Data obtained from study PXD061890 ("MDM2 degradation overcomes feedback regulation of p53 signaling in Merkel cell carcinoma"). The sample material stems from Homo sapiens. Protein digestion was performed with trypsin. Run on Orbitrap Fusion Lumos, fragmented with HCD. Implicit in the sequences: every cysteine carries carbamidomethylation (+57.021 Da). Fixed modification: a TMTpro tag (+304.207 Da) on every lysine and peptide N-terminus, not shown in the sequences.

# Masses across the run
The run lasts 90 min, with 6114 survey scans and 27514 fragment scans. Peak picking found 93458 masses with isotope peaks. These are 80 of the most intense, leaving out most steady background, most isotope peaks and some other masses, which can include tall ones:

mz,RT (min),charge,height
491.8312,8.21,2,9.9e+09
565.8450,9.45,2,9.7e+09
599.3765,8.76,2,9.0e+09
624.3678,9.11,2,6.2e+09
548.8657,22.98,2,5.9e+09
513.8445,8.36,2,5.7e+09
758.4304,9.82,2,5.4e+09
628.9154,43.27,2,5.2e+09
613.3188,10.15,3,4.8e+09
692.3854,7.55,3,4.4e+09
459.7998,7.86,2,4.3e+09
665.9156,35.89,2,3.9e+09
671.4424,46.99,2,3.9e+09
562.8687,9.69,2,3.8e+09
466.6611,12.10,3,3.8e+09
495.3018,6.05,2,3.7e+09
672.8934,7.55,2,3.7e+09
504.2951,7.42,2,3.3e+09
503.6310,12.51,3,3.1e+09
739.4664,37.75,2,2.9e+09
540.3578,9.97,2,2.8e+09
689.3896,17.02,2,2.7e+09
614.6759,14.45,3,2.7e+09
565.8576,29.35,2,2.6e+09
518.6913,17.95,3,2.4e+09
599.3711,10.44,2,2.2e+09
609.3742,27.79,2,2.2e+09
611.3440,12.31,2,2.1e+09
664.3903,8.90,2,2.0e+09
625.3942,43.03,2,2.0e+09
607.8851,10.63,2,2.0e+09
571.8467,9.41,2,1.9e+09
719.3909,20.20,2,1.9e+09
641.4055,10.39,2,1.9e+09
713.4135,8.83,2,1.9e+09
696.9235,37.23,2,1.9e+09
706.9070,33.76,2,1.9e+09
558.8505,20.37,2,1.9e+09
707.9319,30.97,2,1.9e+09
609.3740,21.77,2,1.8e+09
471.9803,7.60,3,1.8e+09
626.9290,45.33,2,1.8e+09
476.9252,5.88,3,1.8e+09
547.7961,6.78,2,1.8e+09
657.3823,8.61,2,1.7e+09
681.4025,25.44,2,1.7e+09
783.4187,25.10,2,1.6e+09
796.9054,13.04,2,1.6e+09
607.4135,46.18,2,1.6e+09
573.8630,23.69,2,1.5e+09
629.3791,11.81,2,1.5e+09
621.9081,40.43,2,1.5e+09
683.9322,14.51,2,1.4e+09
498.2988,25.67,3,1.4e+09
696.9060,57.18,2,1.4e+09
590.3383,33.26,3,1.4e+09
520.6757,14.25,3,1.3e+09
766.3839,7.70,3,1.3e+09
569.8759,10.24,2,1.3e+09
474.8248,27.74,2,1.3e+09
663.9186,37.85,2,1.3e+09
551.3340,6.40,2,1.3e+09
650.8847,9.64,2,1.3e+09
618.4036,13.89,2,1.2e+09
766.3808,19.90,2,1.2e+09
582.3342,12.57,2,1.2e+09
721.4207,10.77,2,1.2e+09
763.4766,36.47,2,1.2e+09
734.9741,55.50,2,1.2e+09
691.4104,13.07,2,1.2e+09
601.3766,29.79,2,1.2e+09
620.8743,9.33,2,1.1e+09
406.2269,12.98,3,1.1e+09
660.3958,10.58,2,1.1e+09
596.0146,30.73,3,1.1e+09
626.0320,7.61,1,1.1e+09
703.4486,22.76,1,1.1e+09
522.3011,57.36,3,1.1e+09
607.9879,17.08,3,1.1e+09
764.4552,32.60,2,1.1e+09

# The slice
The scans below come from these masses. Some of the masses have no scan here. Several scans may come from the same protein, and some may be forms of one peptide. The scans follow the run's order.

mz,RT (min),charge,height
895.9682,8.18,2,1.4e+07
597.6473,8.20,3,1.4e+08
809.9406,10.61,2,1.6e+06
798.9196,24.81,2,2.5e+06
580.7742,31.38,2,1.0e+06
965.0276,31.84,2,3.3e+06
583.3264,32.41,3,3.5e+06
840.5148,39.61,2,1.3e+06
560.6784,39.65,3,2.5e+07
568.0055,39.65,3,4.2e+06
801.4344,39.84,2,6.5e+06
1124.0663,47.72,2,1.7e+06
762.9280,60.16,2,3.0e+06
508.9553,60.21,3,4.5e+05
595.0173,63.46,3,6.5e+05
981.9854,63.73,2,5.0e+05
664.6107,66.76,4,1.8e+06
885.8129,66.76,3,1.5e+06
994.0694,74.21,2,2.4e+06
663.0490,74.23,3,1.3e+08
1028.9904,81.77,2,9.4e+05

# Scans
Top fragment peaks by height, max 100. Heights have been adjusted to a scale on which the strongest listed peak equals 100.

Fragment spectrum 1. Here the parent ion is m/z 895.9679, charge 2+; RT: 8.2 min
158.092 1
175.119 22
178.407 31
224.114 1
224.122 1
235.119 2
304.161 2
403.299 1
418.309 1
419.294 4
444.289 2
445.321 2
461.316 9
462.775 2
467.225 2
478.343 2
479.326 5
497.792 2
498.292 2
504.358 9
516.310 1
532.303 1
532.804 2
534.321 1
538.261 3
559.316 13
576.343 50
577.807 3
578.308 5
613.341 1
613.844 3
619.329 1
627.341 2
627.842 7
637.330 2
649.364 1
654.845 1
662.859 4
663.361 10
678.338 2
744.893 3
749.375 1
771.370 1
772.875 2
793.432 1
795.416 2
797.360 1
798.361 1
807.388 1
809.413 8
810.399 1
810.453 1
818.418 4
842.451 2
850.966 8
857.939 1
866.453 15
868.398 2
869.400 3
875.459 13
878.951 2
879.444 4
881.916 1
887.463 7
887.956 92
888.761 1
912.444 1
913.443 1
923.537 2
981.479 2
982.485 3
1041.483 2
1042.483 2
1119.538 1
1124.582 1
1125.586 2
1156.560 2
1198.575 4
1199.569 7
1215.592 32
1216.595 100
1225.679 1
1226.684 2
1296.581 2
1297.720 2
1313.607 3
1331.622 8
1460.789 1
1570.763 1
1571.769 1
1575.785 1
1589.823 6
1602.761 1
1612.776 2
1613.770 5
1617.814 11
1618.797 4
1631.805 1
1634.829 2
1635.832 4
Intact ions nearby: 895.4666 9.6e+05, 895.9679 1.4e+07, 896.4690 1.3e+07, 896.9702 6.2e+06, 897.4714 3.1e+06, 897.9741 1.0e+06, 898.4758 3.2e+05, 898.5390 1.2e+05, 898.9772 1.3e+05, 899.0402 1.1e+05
Proposed peptides:
  RDPHLACVAYER (99%)
Source protein: Clathrin heavy chain 1 (CLTC, Q00610) (or a close relative)
Labelled peaks: 175.119 -> y1 | 304.161 -> y2 | 467.225 -> y3 | 538.261 -> y4 | 637.330 -> y5 | 797.360 -> y6 | 868.398 -> y7 | 981.479 -> y8 | 1215.592 -> y10 | 461.316 -> b1 | 576.343 -> b2 | 810.453 -> b4 | 923.537 -> b5 | 497.792 -> b6(2+) | 577.807 -> b7(2+) | 627.341 -> b8(2+) | 662.859 -> b9(2+) | 158.092 -> y1-NH3 | 1198.575 -> y10-NH3 | 559.316 -> b2-NH3 | 793.432 -> b4-NH3 | 678.338 -> internal PHLACV | 498.292 -> b6(2+) M+1 | 798.361 -> y6 M+1

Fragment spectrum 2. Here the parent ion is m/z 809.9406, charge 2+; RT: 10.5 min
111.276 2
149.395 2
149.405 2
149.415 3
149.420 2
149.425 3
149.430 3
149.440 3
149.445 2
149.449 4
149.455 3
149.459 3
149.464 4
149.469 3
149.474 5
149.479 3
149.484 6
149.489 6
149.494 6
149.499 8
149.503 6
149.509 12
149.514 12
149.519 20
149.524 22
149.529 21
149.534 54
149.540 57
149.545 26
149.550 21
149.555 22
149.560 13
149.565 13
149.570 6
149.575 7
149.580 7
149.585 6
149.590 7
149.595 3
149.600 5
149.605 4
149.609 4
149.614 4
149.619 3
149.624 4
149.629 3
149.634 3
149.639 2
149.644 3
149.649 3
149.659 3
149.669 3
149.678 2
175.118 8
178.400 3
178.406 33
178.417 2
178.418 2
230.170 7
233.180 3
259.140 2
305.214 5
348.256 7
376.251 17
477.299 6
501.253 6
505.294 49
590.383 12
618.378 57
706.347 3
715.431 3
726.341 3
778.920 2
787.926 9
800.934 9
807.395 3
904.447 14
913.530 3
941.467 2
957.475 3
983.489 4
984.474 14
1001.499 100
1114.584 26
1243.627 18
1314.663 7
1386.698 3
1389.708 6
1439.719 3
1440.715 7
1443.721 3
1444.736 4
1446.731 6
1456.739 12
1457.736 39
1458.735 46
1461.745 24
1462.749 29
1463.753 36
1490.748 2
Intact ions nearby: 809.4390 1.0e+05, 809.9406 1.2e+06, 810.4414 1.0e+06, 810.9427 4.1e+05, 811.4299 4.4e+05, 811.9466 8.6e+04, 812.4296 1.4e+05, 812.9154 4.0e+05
Proposed peptides:
  AELPPTGTSNATR (99%)
Source protein: Myocardin-related transcription factor B (MRTFB, Q9ULH7)
Labelled peaks: 175.118 -> y1 | 706.347 -> y7 | 807.395 -> y8 | 904.447 -> y9 | 1001.499 -> y10 | 501.253 -> y10(2+) | 1114.584 -> y11 | 1243.627 -> y12 | 376.251 -> b1 | 505.294 -> b2 | 618.378 -> b3 | 715.431 -> b4 | 913.530 -> b6 | 259.140 -> y2-NH3 | 983.489 -> y10-H2O | 984.474 -> y10-NH3 | 348.256 -> a1 | 477.299 -> a2 | 590.383 -> a3 | 800.934 -> precursor-H2O(2+) | 305.214 -> whole tag

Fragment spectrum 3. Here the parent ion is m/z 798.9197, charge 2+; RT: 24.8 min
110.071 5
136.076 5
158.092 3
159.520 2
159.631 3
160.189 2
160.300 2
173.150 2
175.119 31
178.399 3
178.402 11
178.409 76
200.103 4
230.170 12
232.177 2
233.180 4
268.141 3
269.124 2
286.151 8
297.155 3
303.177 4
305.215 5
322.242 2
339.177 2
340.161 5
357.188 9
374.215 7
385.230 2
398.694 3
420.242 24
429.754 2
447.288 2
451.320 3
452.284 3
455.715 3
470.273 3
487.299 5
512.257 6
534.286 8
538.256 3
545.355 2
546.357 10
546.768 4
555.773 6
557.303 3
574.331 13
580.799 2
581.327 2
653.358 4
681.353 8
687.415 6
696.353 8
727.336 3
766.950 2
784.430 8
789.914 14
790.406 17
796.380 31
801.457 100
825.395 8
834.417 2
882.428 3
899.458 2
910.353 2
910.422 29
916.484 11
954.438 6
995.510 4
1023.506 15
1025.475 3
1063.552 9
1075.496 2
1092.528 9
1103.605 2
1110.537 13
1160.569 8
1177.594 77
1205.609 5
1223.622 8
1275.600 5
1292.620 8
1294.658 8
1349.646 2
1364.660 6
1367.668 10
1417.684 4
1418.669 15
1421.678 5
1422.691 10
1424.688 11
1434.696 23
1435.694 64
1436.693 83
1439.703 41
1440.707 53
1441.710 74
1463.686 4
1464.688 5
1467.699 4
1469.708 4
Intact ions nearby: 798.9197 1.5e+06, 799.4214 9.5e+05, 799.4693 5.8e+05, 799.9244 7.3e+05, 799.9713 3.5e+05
Proposed peptides:
  DNFDNISLAQR (99%)
Source protein: Clathrin heavy chain 1 (CLTC, Q00610)
Labelled peaks: 175.119 -> y1 | 303.177 -> y2 | 374.215 -> y3 | 487.299 -> y4 | 574.331 -> y5 | 687.415 -> y6 | 801.457 -> y7 | 916.484 -> y8 | 1063.552 -> y9 | 1177.594 -> y10 | 420.242 -> b1 | 534.286 -> b2 | 681.353 -> b3 | 796.380 -> b4 | 910.422 -> b5 | 1023.506 -> b6 | 1110.537 -> b7 | 1223.622 -> b8 | 1294.658 -> b9 | 158.092 -> y1-NH3 | 286.151 -> y2-NH3 | 357.188 -> y3-NH3 | 470.273 -> y4-NH3 | 557.303 -> y5-NH3 | 784.430 -> y7-NH3 | 899.458 -> y8-NH3 | 1160.569 -> y10-NH3 | 1092.528 -> b7-H2O | 1205.609 -> b8-H2O | 653.358 -> a3 | 882.428 -> a5 | 995.510 -> a6 | 789.914 -> precursor-H2O(2+) | 790.406 -> precursor-NH3(2+) | 200.103 -> internal AQ | 305.215 -> whole tag

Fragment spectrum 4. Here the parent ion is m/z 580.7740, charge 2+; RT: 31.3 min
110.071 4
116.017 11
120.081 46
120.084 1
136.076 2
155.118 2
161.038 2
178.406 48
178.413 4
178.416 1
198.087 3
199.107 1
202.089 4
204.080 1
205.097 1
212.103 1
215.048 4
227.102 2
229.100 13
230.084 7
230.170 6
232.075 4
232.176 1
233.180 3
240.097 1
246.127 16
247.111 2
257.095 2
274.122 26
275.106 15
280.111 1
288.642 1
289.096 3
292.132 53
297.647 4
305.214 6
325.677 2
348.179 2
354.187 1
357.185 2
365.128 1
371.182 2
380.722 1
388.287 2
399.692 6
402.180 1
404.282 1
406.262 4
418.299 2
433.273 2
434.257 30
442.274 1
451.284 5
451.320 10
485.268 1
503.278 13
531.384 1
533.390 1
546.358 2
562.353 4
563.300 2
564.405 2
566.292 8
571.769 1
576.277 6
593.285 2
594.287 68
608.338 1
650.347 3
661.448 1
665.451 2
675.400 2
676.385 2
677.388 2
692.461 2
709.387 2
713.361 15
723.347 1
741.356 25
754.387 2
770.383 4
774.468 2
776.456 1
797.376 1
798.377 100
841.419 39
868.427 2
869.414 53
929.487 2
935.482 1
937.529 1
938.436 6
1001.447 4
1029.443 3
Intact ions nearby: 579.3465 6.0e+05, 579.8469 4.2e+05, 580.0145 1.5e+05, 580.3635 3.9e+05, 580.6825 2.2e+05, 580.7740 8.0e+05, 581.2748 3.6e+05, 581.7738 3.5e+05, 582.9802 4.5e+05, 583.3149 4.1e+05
Proposed peptides:
  ECFGACL (98%)
Source protein: Clathrin heavy chain 1 (CLTC, Q00610)
Labelled peaks: 292.132 -> y2 | 434.257 -> b1 | 594.287 -> b2 | 741.356 -> b3 | 798.377 -> b4 | 869.414 -> b5 | 1029.443 -> b6 | 274.122 -> y2-H2O | 402.180 -> y4-H2O | 576.277 -> b2-H2O | 723.347 -> b3-H2O | 406.262 -> a1 | 566.292 -> a2 | 713.361 -> a3 | 770.383 -> a4 | 841.419 -> a5 | 1001.447 -> a6 | 571.769 -> precursor-H2O(2+) | 204.080 -> internal AC-CO | 205.097 -> internal FG | 232.075 -> internal AC | 289.096 -> internal GAC | 365.128 -> internal CFG | 120.081 -> imm. F | 305.214 -> whole tag

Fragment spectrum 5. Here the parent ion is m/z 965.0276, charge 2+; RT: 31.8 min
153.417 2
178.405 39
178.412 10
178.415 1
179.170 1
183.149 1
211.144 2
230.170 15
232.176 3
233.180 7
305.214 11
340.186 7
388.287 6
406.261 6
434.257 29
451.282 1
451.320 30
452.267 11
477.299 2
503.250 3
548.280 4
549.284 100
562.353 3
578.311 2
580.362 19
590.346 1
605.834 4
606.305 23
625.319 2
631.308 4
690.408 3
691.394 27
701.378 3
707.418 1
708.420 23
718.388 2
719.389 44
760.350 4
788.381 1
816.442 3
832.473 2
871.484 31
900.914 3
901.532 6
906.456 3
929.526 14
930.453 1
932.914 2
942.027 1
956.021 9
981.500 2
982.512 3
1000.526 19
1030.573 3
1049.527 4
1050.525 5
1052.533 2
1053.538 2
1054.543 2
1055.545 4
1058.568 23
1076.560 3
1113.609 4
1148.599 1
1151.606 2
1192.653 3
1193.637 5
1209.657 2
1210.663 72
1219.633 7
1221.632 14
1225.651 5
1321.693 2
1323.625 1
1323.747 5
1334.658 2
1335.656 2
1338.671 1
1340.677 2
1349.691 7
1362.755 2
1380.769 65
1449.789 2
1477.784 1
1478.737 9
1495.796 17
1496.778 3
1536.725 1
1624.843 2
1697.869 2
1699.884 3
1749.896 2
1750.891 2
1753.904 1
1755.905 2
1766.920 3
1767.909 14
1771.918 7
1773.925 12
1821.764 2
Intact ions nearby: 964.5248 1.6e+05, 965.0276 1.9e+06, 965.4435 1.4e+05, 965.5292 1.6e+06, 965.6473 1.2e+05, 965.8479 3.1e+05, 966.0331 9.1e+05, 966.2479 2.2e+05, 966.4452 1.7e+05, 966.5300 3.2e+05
Proposed peptides:
  EN[Deamidated]GLPLEYQEK (99%)
Source protein: Gamma-glutamylcyclotransferase (GGCT, O75223)
Labelled peaks: 451.320 -> y1 | 580.362 -> y2 | 708.420 -> y3 | 871.484 -> y4 | 1000.526 -> y5 | 1113.609 -> y6 | 1210.663 -> y7 | 605.834 -> y7(2+) | 1323.747 -> y8 | 1380.769 -> y9 | 1495.796 -> y10 | 434.257 -> b1 | 549.284 -> b2 | 606.305 -> b3 | 719.389 -> b4 | 816.442 -> b5 | 929.526 -> b6 | 1058.568 -> b7 | 1221.632 -> b8 | 1349.691 -> b9 | 1478.737 -> b10 | 562.353 -> y2-H2O | 690.408 -> y3-H2O | 691.394 -> y3-NH3 | 982.512 -> y5-H2O | 1192.653 -> y7-H2O | 1193.637 -> y7-NH3 | 1362.755 -> y9-H2O | 1477.784 -> y10-H2O | 701.378 -> b4-H2O | 406.261 -> a1 | 578.311 -> a3 | 901.532 -> a6 | 1030.573 -> a7 | 1321.693 -> a9 | 956.021 -> precursor-H2O(2+) | 183.149 -> internal LP-CO | 211.144 -> internal LP | 340.186 -> internal PLE | 503.250 -> internal PLEY | 631.308 -> internal PLEYQ | 760.350 -> internal PLEYQE | 305.214 -> whole tag

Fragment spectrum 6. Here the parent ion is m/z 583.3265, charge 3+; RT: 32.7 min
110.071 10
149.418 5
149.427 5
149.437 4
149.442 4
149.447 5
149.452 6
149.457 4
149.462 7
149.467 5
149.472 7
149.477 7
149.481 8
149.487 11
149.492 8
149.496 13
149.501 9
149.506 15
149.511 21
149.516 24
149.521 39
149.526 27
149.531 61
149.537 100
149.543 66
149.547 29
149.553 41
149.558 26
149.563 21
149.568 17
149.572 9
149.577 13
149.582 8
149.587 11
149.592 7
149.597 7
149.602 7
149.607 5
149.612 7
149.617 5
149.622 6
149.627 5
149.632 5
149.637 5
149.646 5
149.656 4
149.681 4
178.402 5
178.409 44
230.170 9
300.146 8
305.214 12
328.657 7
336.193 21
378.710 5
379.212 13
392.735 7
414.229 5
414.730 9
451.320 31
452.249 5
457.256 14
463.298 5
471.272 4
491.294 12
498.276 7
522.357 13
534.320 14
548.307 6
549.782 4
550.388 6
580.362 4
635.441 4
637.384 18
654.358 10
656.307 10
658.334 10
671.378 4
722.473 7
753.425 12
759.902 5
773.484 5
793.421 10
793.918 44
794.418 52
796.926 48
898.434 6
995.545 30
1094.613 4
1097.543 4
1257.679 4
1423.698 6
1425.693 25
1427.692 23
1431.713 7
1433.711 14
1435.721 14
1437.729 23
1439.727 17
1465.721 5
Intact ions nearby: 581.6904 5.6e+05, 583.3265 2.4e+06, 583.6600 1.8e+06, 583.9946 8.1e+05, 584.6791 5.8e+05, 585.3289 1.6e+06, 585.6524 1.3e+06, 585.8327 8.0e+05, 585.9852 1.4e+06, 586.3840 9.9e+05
Proposed peptides:
  WYVPPEQAK + a sodium ion in place of a proton (+21.982 Da) (site open) (40%)
Source protein: Arf-GAP domain and FG repeat-containing protein 1 (AGFG1, P52594), if the peptide is right
Labelled peaks: 451.320 -> y1 | 522.357 -> y2 | 995.545 -> y6 | 498.276 -> y6(2+) | 1094.613 -> y7 | 1257.679 -> y8 | 491.294 -> b1 | 654.358 -> b2 | 753.425 -> b3 | 463.298 -> a1 | 305.214 -> whole tag

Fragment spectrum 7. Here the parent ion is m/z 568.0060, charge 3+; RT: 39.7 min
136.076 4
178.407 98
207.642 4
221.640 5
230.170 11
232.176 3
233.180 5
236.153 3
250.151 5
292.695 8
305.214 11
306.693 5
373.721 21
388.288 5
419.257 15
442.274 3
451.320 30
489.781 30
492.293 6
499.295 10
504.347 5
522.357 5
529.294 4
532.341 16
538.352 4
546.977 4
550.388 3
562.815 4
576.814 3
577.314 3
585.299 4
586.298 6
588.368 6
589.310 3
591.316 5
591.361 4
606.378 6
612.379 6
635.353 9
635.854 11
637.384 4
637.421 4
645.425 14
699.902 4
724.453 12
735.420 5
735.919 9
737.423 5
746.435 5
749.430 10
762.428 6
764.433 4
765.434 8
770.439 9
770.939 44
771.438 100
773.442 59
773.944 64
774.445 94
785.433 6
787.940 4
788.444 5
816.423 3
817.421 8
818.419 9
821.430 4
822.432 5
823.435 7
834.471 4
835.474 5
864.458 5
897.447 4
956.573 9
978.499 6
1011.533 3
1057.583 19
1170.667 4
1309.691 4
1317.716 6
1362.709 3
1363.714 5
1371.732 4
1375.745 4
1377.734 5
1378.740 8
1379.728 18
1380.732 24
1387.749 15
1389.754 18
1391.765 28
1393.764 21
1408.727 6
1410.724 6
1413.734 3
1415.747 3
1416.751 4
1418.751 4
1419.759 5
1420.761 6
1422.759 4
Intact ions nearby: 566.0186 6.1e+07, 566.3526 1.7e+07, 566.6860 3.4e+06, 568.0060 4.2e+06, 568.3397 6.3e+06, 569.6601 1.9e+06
Proposed peptides: not identified

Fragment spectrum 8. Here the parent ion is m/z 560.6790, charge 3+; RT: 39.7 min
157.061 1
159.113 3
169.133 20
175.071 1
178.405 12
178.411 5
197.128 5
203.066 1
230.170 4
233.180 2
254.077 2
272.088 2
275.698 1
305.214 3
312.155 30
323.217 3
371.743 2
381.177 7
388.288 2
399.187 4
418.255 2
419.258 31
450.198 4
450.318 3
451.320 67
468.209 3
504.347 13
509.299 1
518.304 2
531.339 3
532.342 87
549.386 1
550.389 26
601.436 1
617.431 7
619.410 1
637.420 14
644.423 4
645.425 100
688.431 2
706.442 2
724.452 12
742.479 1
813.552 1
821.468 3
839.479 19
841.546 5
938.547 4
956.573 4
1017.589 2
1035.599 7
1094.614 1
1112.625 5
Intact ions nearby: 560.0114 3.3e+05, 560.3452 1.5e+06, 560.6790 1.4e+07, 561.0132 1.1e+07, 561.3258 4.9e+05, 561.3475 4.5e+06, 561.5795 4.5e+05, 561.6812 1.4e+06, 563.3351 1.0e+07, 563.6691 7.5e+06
Proposed peptides:
  NILPVDSSVK (99%)
Source protein: Myocardin-related transcription factor B (MRTFB, Q9ULH7)
Labelled peaks: 451.320 -> y1 | 550.389 -> y2 | 275.698 -> y2(2+) | 637.420 -> y3 | 724.452 -> y4 | 839.479 -> y5 | 938.547 -> y6 | 1035.599 -> y7 | 518.304 -> y7(2+) | 419.258 -> b1 | 532.342 -> b2 | 645.425 -> b3 | 742.479 -> b4 | 841.546 -> b5 | 956.573 -> b6 | 619.410 -> y3-H2O | 706.442 -> y4-H2O | 821.468 -> y5-H2O | 1017.589 -> y7-H2O | 509.299 -> y7-H2O(2+) | 1112.625 -> b8-H2O | 504.347 -> a2 | 617.431 -> a3 | 813.552 -> a5 | 157.061 -> internal SS-H2O | 169.133 -> internal PV-CO | 175.071 -> internal SS | 197.128 -> internal PV | 203.066 -> internal DS | 312.155 -> internal PVD | 399.187 -> internal PVDS | 305.214 -> whole tag

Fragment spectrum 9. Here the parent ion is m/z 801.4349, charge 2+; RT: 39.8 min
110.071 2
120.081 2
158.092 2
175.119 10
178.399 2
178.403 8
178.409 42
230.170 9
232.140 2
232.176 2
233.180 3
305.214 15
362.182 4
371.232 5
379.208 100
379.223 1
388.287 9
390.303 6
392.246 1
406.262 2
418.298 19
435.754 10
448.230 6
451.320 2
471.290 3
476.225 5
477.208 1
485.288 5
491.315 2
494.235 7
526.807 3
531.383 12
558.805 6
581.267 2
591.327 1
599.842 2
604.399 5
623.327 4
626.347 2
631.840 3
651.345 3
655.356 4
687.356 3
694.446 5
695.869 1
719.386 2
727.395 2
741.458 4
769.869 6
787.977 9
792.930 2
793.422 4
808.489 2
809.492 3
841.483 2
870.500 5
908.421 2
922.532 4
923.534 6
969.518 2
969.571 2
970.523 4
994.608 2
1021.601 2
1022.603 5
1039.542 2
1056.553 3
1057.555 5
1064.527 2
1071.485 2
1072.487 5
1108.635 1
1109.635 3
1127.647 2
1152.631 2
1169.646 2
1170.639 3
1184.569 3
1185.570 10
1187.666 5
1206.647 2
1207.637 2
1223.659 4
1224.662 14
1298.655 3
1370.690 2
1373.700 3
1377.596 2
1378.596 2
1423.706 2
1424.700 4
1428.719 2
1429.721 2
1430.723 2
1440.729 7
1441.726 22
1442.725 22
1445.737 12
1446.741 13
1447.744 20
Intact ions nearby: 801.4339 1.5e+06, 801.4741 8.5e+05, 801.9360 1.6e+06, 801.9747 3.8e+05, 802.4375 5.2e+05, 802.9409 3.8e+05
Proposed peptides:
  LLYNNVSN[Deamidated]FGR (99%)
Source protein: Clathrin heavy chain 1 (CLTC, Q00610)
Labelled peaks: 175.119 -> y1 | 232.140 -> y2 | 379.208 -> y3 | 494.235 -> y4 | 581.267 -> y5 | 908.421 -> y8 | 1071.485 -> y9 | 1184.569 -> y10 | 418.298 -> b1 | 531.383 -> b2 | 694.446 -> b3 | 808.489 -> b4 | 922.532 -> b5 | 1021.601 -> b6 | 1108.635 -> b7 | 1223.659 -> b8 | 158.092 -> y1-NH3 | 362.182 -> y3-NH3 | 476.225 -> y4-H2O | 477.208 -> y4-NH3 | 390.303 -> a1 | 120.081 -> imm. F | 305.214 -> whole tag

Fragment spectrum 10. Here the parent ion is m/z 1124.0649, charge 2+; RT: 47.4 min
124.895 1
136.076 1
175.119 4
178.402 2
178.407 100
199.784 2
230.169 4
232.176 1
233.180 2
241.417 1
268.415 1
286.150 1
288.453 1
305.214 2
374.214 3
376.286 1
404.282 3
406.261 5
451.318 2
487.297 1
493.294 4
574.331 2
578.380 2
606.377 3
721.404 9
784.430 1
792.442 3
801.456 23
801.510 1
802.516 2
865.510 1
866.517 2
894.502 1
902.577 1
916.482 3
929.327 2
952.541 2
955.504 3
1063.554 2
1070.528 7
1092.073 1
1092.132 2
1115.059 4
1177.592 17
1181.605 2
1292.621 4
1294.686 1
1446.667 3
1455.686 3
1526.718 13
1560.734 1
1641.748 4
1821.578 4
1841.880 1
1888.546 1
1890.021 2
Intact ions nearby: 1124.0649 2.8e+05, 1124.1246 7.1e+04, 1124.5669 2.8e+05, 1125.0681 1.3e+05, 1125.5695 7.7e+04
Compared with scan 3, this peptide measures about 650.29 Da heavier. The peaks in common include that scan's y1, y3, y4, y5, y7, y8, y9 and y10. Moved by the same mass: scan 3's b1 to 1070.528 (b7 here), b4 to 1446.667 (b10 here).
Proposed peptides:
  TSIDAYDNFDNISLAQR (99%)
Source protein: Clathrin heavy chain 1 (CLTC, Q00610)
Labelled peaks: 175.119 -> y1 | 374.214 -> y3 | 487.297 -> y4 | 574.331 -> y5 | 801.456 -> y7 | 916.482 -> y8 | 1063.554 -> y9 | 1177.592 -> y10 | 1292.621 -> y11 | 1455.686 -> y12 | 1526.718 -> y13 | 1641.748 -> y14 | 406.261 -> b1 | 493.294 -> b2 | 606.377 -> b3 | 721.404 -> b4 | 792.442 -> b5 | 955.504 -> b6 | 1070.528 -> b7 | 1446.667 -> b10 | 286.150 -> y2-NH3 | 784.430 -> y7-NH3 | 578.380 -> a3 | 1115.059 -> precursor-H2O(2+) | 136.076 -> imm. Y | 305.214 -> whole tag

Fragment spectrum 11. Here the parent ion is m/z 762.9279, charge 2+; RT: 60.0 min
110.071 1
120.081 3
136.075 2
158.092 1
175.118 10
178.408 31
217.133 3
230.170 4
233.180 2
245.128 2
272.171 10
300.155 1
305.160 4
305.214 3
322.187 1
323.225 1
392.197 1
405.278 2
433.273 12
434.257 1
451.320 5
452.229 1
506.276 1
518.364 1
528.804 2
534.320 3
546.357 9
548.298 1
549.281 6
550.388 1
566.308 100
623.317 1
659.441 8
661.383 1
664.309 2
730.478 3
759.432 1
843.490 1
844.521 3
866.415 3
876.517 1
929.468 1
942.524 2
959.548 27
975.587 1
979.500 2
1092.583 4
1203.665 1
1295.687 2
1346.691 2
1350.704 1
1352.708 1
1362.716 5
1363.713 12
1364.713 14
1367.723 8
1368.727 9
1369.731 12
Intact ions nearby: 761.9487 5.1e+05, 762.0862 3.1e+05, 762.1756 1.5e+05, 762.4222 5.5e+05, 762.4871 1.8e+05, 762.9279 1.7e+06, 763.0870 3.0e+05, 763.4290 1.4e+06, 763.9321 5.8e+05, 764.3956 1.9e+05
Proposed peptides:
  QLLANDPFFR (99%)
Source protein: Atypical kinase COQ8B, mitochondrial (COQ8B, Q96D53)
Labelled peaks: 175.118 -> y1 | 322.187 -> y2 | 566.308 -> y4 | 866.415 -> y7 | 979.500 -> y8 | 1092.583 -> y9 | 433.273 -> b1 | 546.357 -> b2 | 659.441 -> b3 | 730.478 -> b4 | 844.521 -> b5 | 959.548 -> b6 | 1203.665 -> b8 | 158.092 -> y1-NH3 | 305.160 -> y2-NH3 | 452.229 -> y3-NH3 | 548.298 -> y4-H2O | 549.281 -> y4-NH3 | 664.309 -> y5-NH3 | 942.524 -> b6-NH3 | 405.278 -> a1 | 518.364 -> a2 | 217.133 -> internal PF-CO | 245.128 -> internal PF | 392.197 -> internal PFF | 120.081 -> imm. F | 305.214 -> whole tag

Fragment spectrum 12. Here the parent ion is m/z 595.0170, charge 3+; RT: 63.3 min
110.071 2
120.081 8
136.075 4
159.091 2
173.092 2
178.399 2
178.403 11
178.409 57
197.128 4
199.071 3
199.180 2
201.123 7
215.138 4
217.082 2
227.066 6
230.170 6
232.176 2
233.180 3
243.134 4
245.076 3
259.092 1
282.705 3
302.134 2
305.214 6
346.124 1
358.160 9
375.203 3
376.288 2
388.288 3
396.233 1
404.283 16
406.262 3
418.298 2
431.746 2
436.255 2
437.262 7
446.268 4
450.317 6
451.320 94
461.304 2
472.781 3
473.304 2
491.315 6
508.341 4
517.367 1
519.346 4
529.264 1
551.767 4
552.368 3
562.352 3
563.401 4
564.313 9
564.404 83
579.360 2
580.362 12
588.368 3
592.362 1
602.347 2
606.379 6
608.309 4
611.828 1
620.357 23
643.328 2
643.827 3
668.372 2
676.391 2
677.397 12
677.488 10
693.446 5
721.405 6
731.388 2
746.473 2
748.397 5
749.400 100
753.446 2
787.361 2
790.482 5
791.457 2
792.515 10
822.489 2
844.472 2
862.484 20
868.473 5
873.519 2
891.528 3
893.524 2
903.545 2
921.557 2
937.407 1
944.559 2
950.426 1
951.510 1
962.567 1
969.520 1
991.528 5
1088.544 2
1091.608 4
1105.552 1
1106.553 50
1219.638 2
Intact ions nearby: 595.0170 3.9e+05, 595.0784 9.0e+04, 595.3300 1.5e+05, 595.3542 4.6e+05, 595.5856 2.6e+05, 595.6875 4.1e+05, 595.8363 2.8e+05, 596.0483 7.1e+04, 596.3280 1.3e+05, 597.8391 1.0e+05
Proposed peptides:
  VSEEIEDIIK (99%)
Source protein: Gamma-glutamylcyclotransferase (GGCT, O75223)
Labelled peaks: 451.320 -> y1 | 564.404 -> y2 | 282.705 -> y2(2+) | 677.488 -> y3 | 792.515 -> y4 | 921.557 -> y5 | 404.283 -> b1 | 491.315 -> b2 | 620.357 -> b3 | 749.400 -> b4 | 862.484 -> b5 | 991.528 -> b6 | 1106.553 -> b7 | 1219.638 -> b8 | 903.545 -> y5-H2O | 473.304 -> b2-H2O | 602.347 -> b3-H2O | 731.388 -> b4-H2O | 844.472 -> b5-H2O | 1088.544 -> b7-H2O | 376.288 -> a1 | 592.362 -> a3 | 721.405 -> a4 | 199.071 -> internal SE-H2O | 215.138 -> internal EI-CO | 217.082 -> internal SE | 227.066 -> internal ED-H2O | 243.134 -> internal EI | 245.076 -> internal ED | 259.092 -> internal EE | 346.124 -> internal SEE | 358.160 -> internal IED | 305.214 -> whole tag

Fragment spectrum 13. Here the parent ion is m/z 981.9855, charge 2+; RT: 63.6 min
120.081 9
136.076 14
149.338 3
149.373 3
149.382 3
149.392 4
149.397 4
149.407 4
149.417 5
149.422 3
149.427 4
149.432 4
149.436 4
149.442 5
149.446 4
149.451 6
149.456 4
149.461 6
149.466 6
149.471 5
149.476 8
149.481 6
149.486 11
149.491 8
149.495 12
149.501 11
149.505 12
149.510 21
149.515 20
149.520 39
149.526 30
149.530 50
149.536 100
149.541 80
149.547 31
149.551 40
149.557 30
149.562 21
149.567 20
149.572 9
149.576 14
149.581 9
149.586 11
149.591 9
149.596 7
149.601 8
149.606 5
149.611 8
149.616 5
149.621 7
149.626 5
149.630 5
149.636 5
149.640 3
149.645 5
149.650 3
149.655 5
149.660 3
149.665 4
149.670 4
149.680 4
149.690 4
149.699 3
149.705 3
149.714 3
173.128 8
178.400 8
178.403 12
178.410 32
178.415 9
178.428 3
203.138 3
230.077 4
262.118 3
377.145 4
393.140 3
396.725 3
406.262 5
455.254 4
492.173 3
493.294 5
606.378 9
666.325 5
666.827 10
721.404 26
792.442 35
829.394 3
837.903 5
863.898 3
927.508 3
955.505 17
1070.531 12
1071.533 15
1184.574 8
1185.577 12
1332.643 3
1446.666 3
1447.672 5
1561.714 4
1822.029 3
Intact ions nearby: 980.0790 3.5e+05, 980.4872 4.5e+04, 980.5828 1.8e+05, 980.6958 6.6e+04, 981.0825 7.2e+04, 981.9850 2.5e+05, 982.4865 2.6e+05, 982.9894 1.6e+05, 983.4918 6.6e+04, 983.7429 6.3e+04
Relative to scan 10, this peptide measures about 284.16 Da lighter. The peaks in common include that scan's b1, b2, b3, b4, b5, b6, b7 and b10. Shifted by that mass: scan 10's y4 to 203.138 (y2 here).
Proposed peptides:
  TSIDAYDNFDNISLA (90%)
Source protein: Clathrin heavy chain 1 (CLTC, Q00610)
Labelled peaks: 203.138 -> y2 | 406.262 -> b1 | 493.294 -> b2 | 606.378 -> b3 | 721.404 -> b4 | 792.442 -> b5 | 955.505 -> b6 | 1070.531 -> b7 | 1184.574 -> b8 | 1446.666 -> b10 | 927.508 -> a6 | 120.081 -> imm. F | 136.076 -> imm. Y | 1071.533 -> b7 M+1 | 1185.577 -> b8 M+1

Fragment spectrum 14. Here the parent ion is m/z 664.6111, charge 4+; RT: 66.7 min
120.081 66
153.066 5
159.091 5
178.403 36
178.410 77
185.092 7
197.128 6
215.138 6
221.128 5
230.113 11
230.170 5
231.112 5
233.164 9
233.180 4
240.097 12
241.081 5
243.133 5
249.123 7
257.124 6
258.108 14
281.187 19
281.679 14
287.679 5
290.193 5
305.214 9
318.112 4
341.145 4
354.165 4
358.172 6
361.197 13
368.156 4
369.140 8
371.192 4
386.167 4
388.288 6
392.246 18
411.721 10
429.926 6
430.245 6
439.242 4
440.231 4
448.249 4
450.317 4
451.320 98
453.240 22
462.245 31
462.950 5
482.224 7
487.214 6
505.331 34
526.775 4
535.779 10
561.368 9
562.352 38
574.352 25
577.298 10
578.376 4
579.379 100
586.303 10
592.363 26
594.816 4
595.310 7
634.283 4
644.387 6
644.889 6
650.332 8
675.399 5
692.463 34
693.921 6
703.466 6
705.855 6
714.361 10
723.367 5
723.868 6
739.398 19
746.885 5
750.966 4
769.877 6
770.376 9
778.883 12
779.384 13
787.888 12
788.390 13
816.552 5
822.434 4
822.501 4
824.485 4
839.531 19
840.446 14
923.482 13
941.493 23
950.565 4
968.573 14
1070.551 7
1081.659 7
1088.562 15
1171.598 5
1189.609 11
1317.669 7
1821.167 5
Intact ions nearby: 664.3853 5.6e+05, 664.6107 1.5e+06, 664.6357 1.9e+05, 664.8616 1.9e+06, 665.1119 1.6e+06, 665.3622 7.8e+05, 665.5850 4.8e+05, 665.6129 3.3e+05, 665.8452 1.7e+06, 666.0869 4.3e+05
Proposed peptides:
  SISM[Oxidation]TTFTQQEIEFLQK (99%)
Source protein: Arf-GAP domain and FG repeat-containing protein 1 (AGFG1, P52594)
Labelled peaks: 451.320 -> y1 | 579.379 -> y2 | 290.193 -> y2(2+) | 692.463 -> y3 | 839.531 -> y4 | 968.573 -> y5 | 1081.659 -> y6 | 392.246 -> b1 | 505.331 -> b2 | 592.363 -> b3 | 739.398 -> b4 | 840.446 -> b5 | 941.493 -> b6 | 1088.562 -> b7 | 1189.609 -> b8 | 1317.669 -> b9 | 561.368 -> y2-H2O | 562.352 -> y2-NH3 | 281.679 -> y2-NH3(2+) | 822.501 -> y4-NH3 | 950.565 -> y5-H2O | 574.352 -> b3-H2O | 675.399 -> b4-CH4SO | 822.434 -> b5-H2O | 923.482 -> b6-H2O | 1070.551 -> b7-H2O | 1171.598 -> b8-H2O | 215.138 -> internal EI-CO | 221.128 -> internal TF-CO | 230.113 -> internal TQ | 231.112 -> internal TF-H2O | 240.097 -> internal QE-H2O | 243.133 -> internal EI | 249.123 -> internal TF | 257.124 -> internal QQ | 258.108 -> internal QE | 358.172 -> internal TQQ | 368.156 -> internal QQE-H2O | 371.192 -> internal QEI | 386.167 -> internal QQE | 487.214 -> internal TQQE | 120.081 -> imm. F | 305.214 -> whole tag

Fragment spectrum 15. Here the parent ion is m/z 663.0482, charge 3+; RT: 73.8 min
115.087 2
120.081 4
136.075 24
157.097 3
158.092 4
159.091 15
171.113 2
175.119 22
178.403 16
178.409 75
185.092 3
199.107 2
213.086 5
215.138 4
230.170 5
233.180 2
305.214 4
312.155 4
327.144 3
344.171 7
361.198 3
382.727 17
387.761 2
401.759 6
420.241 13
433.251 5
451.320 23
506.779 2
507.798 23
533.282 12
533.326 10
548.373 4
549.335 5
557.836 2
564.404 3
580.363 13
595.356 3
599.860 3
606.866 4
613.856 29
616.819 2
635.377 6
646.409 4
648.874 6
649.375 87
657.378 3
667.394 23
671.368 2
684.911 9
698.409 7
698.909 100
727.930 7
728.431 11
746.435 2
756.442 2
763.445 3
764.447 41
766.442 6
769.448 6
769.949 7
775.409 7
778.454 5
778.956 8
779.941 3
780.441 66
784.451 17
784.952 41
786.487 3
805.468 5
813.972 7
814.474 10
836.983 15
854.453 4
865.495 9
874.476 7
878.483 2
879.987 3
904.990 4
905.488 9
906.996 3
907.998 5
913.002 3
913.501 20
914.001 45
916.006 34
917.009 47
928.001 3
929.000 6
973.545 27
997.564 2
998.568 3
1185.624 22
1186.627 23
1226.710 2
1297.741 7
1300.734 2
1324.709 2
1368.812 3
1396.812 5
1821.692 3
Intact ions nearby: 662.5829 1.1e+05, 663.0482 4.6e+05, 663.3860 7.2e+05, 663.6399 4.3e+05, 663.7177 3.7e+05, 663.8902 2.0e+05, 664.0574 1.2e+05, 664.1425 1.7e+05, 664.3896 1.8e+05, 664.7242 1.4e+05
Proposed peptides:
  DLLRPDVVLETAWR (99%)
Source protein: Clathrin heavy chain 1 (CLTC, Q00610)
Labelled peaks: 175.119 -> y1 | 361.198 -> y2 | 533.282 -> y4 | 775.409 -> y6 | 874.476 -> y7 | 973.545 -> y8 | 1185.624 -> y10 | 671.368 -> y11(2+) | 784.451 -> y13(2+) | 420.241 -> b1 | 533.326 -> b2 | 646.409 -> b3 | 401.759 -> b4(2+) | 507.798 -> b6(2+) | 606.866 -> b8(2+) | 727.930 -> b10(2+) | 778.454 -> b11(2+) | 813.972 -> b12(2+) | 158.092 -> y1-NH3 | 344.171 -> y2-NH3 | 1324.709 -> y11-NH3 | 997.564 -> b6-NH3 | 769.448 -> b11-H2O(2+) | 657.378 -> precursor-NH3(3+) | 312.155 -> internal PDV | 159.091 -> imm. W | 305.214 -> whole tag | 728.431 -> b10(2+) M+1 | 769.949 -> b11-H2O(2+) M+1 | 778.956 -> b11(2+) M+1 | 814.474 -> b12(2+) M+1 | 1186.627 -> y10 M+1

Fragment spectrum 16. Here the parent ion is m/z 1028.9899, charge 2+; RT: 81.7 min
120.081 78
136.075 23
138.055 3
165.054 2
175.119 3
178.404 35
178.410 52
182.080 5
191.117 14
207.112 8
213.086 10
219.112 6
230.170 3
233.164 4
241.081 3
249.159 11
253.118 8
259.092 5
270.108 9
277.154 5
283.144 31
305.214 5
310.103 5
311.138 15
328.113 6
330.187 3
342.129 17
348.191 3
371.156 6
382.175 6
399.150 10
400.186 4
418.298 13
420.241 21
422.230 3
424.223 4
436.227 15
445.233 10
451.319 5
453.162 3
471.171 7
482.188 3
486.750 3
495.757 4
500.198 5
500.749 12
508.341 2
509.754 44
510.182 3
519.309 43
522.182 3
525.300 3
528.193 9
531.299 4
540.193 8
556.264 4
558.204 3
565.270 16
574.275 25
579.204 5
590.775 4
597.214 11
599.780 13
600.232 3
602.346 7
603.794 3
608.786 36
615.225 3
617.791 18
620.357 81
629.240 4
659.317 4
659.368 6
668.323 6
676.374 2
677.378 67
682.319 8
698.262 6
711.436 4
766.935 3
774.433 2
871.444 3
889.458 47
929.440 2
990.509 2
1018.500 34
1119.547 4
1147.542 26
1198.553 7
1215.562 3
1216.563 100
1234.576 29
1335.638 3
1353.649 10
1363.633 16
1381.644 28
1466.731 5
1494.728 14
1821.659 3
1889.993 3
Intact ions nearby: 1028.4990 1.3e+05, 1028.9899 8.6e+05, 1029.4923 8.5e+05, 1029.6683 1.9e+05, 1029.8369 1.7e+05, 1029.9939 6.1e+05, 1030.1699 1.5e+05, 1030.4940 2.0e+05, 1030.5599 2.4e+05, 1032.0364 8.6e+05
Proposed peptides:
  DVTGPDEESFLYFAY (99%)
Source protein: Gamma-glutamylcyclotransferase (GGCT, O75223)
Labelled peaks: 182.080 -> y1 | 253.118 -> y2 | 400.186 -> y3 | 420.241 -> b1 | 519.309 -> b2 | 620.357 -> b3 | 677.378 -> b4 | 774.433 -> b5 | 889.458 -> b6 | 1018.500 -> b7 | 1147.542 -> b8 | 1234.576 -> b9 | 1381.644 -> b10 | 1494.728 -> b11 | 382.175 -> y3-H2O | 602.346 -> b3-H2O | 659.368 -> b4-H2O | 871.444 -> b6-H2O | 1216.563 -> b9-H2O | 1363.633 -> b10-H2O | 990.509 -> a7 | 1119.547 -> a8 | 1353.649 -> a10 | 1466.731 -> a11 | 191.117 -> internal FA-CO | 213.086 -> internal PD | 219.112 -> internal FA | 241.081 -> internal EE-H2O | 249.159 -> internal LY-CO | 259.092 -> internal EE | 270.108 -> internal GPD | 277.154 -> internal LY | 283.144 -> internal YF-CO | 311.138 -> internal YF | 342.129 -> internal PDE | 348.191 -> internal SFL | 371.156 -> internal TGPD | 399.150 -> internal GPDE | 424.223 -> internal FLY | 471.171 -> internal PDEE | 558.204 -> internal PDEES | 120.081 -> imm. F | 136.075 -> imm. Y | 305.214 -> whole tag

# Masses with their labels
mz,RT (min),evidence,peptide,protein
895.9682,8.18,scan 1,RDPHLACVAYER,CLTC (or a close relative)
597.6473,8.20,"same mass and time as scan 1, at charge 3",RDPHLACVAYER,CLTC (or a close relative)
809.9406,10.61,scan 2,AELPPTGTSNATR,MRTFB
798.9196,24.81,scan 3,DNFDNISLAQR,CLTC
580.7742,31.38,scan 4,ECFGACL,CLTC
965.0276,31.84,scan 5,EN[Deamidated]GLPLEYQEK,GGCT
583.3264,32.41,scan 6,WYVPPEQAK with a sodium ion in place of a proton (+21.982 Da); the site is not settled (only a guess),"AGFG1, if the peptide is right"
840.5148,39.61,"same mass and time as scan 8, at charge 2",NILPVDSSVK,MRTFB
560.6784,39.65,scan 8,NILPVDSSVK,MRTFB
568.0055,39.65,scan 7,unassigned,-
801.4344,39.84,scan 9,LLYNNVSN[Deamidated]FGR,CLTC
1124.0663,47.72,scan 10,TSIDAYDNFDNISLAQR,CLTC
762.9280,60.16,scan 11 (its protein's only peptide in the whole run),QLLANDPFFR,COQ8B (rests on one peptide)
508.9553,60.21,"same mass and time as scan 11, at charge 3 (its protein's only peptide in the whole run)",QLLANDPFFR,COQ8B (rests on one peptide)
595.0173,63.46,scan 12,VSEEIEDIIK,GGCT
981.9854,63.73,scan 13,TSIDAYDNFDNISLA,CLTC
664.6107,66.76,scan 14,SISM[Oxidation]TTFTQQEIEFLQK,AGFG1
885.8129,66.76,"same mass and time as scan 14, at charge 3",SISM[Oxidation]TTFTQQEIEFLQK,AGFG1
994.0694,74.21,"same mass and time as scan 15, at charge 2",DLLRPDVVLETAWR,CLTC
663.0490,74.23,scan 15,DLLRPDVVLETAWR,CLTC
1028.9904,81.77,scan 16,DVTGPDEESFLYFAY,GGCT

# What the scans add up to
- Scans 1, 3, 4, 9, 10, 13 and 15: 7 peptides of Clathrin heavy chain 1 (CLTC, Q00610). These scans cover residues 912-923, 1216-1226, 1482-1498, 1564-1570 and 1575-1588 of its 1675 residues. 1 of the peptides could also come from a close relative.
- Scans 2 and 8: 2 peptides of Myocardin-related transcription factor B (MRTFB, Q9ULH7). These scans cover residues 147-156 and 472-484 of its 1088 residues.
- Scans 5, 12 and 16: 3 peptides of Gamma-glutamylcyclotransferase (GGCT, O75223). These scans cover residues 8-22, 149-159 and 172-181 of its 188 residues.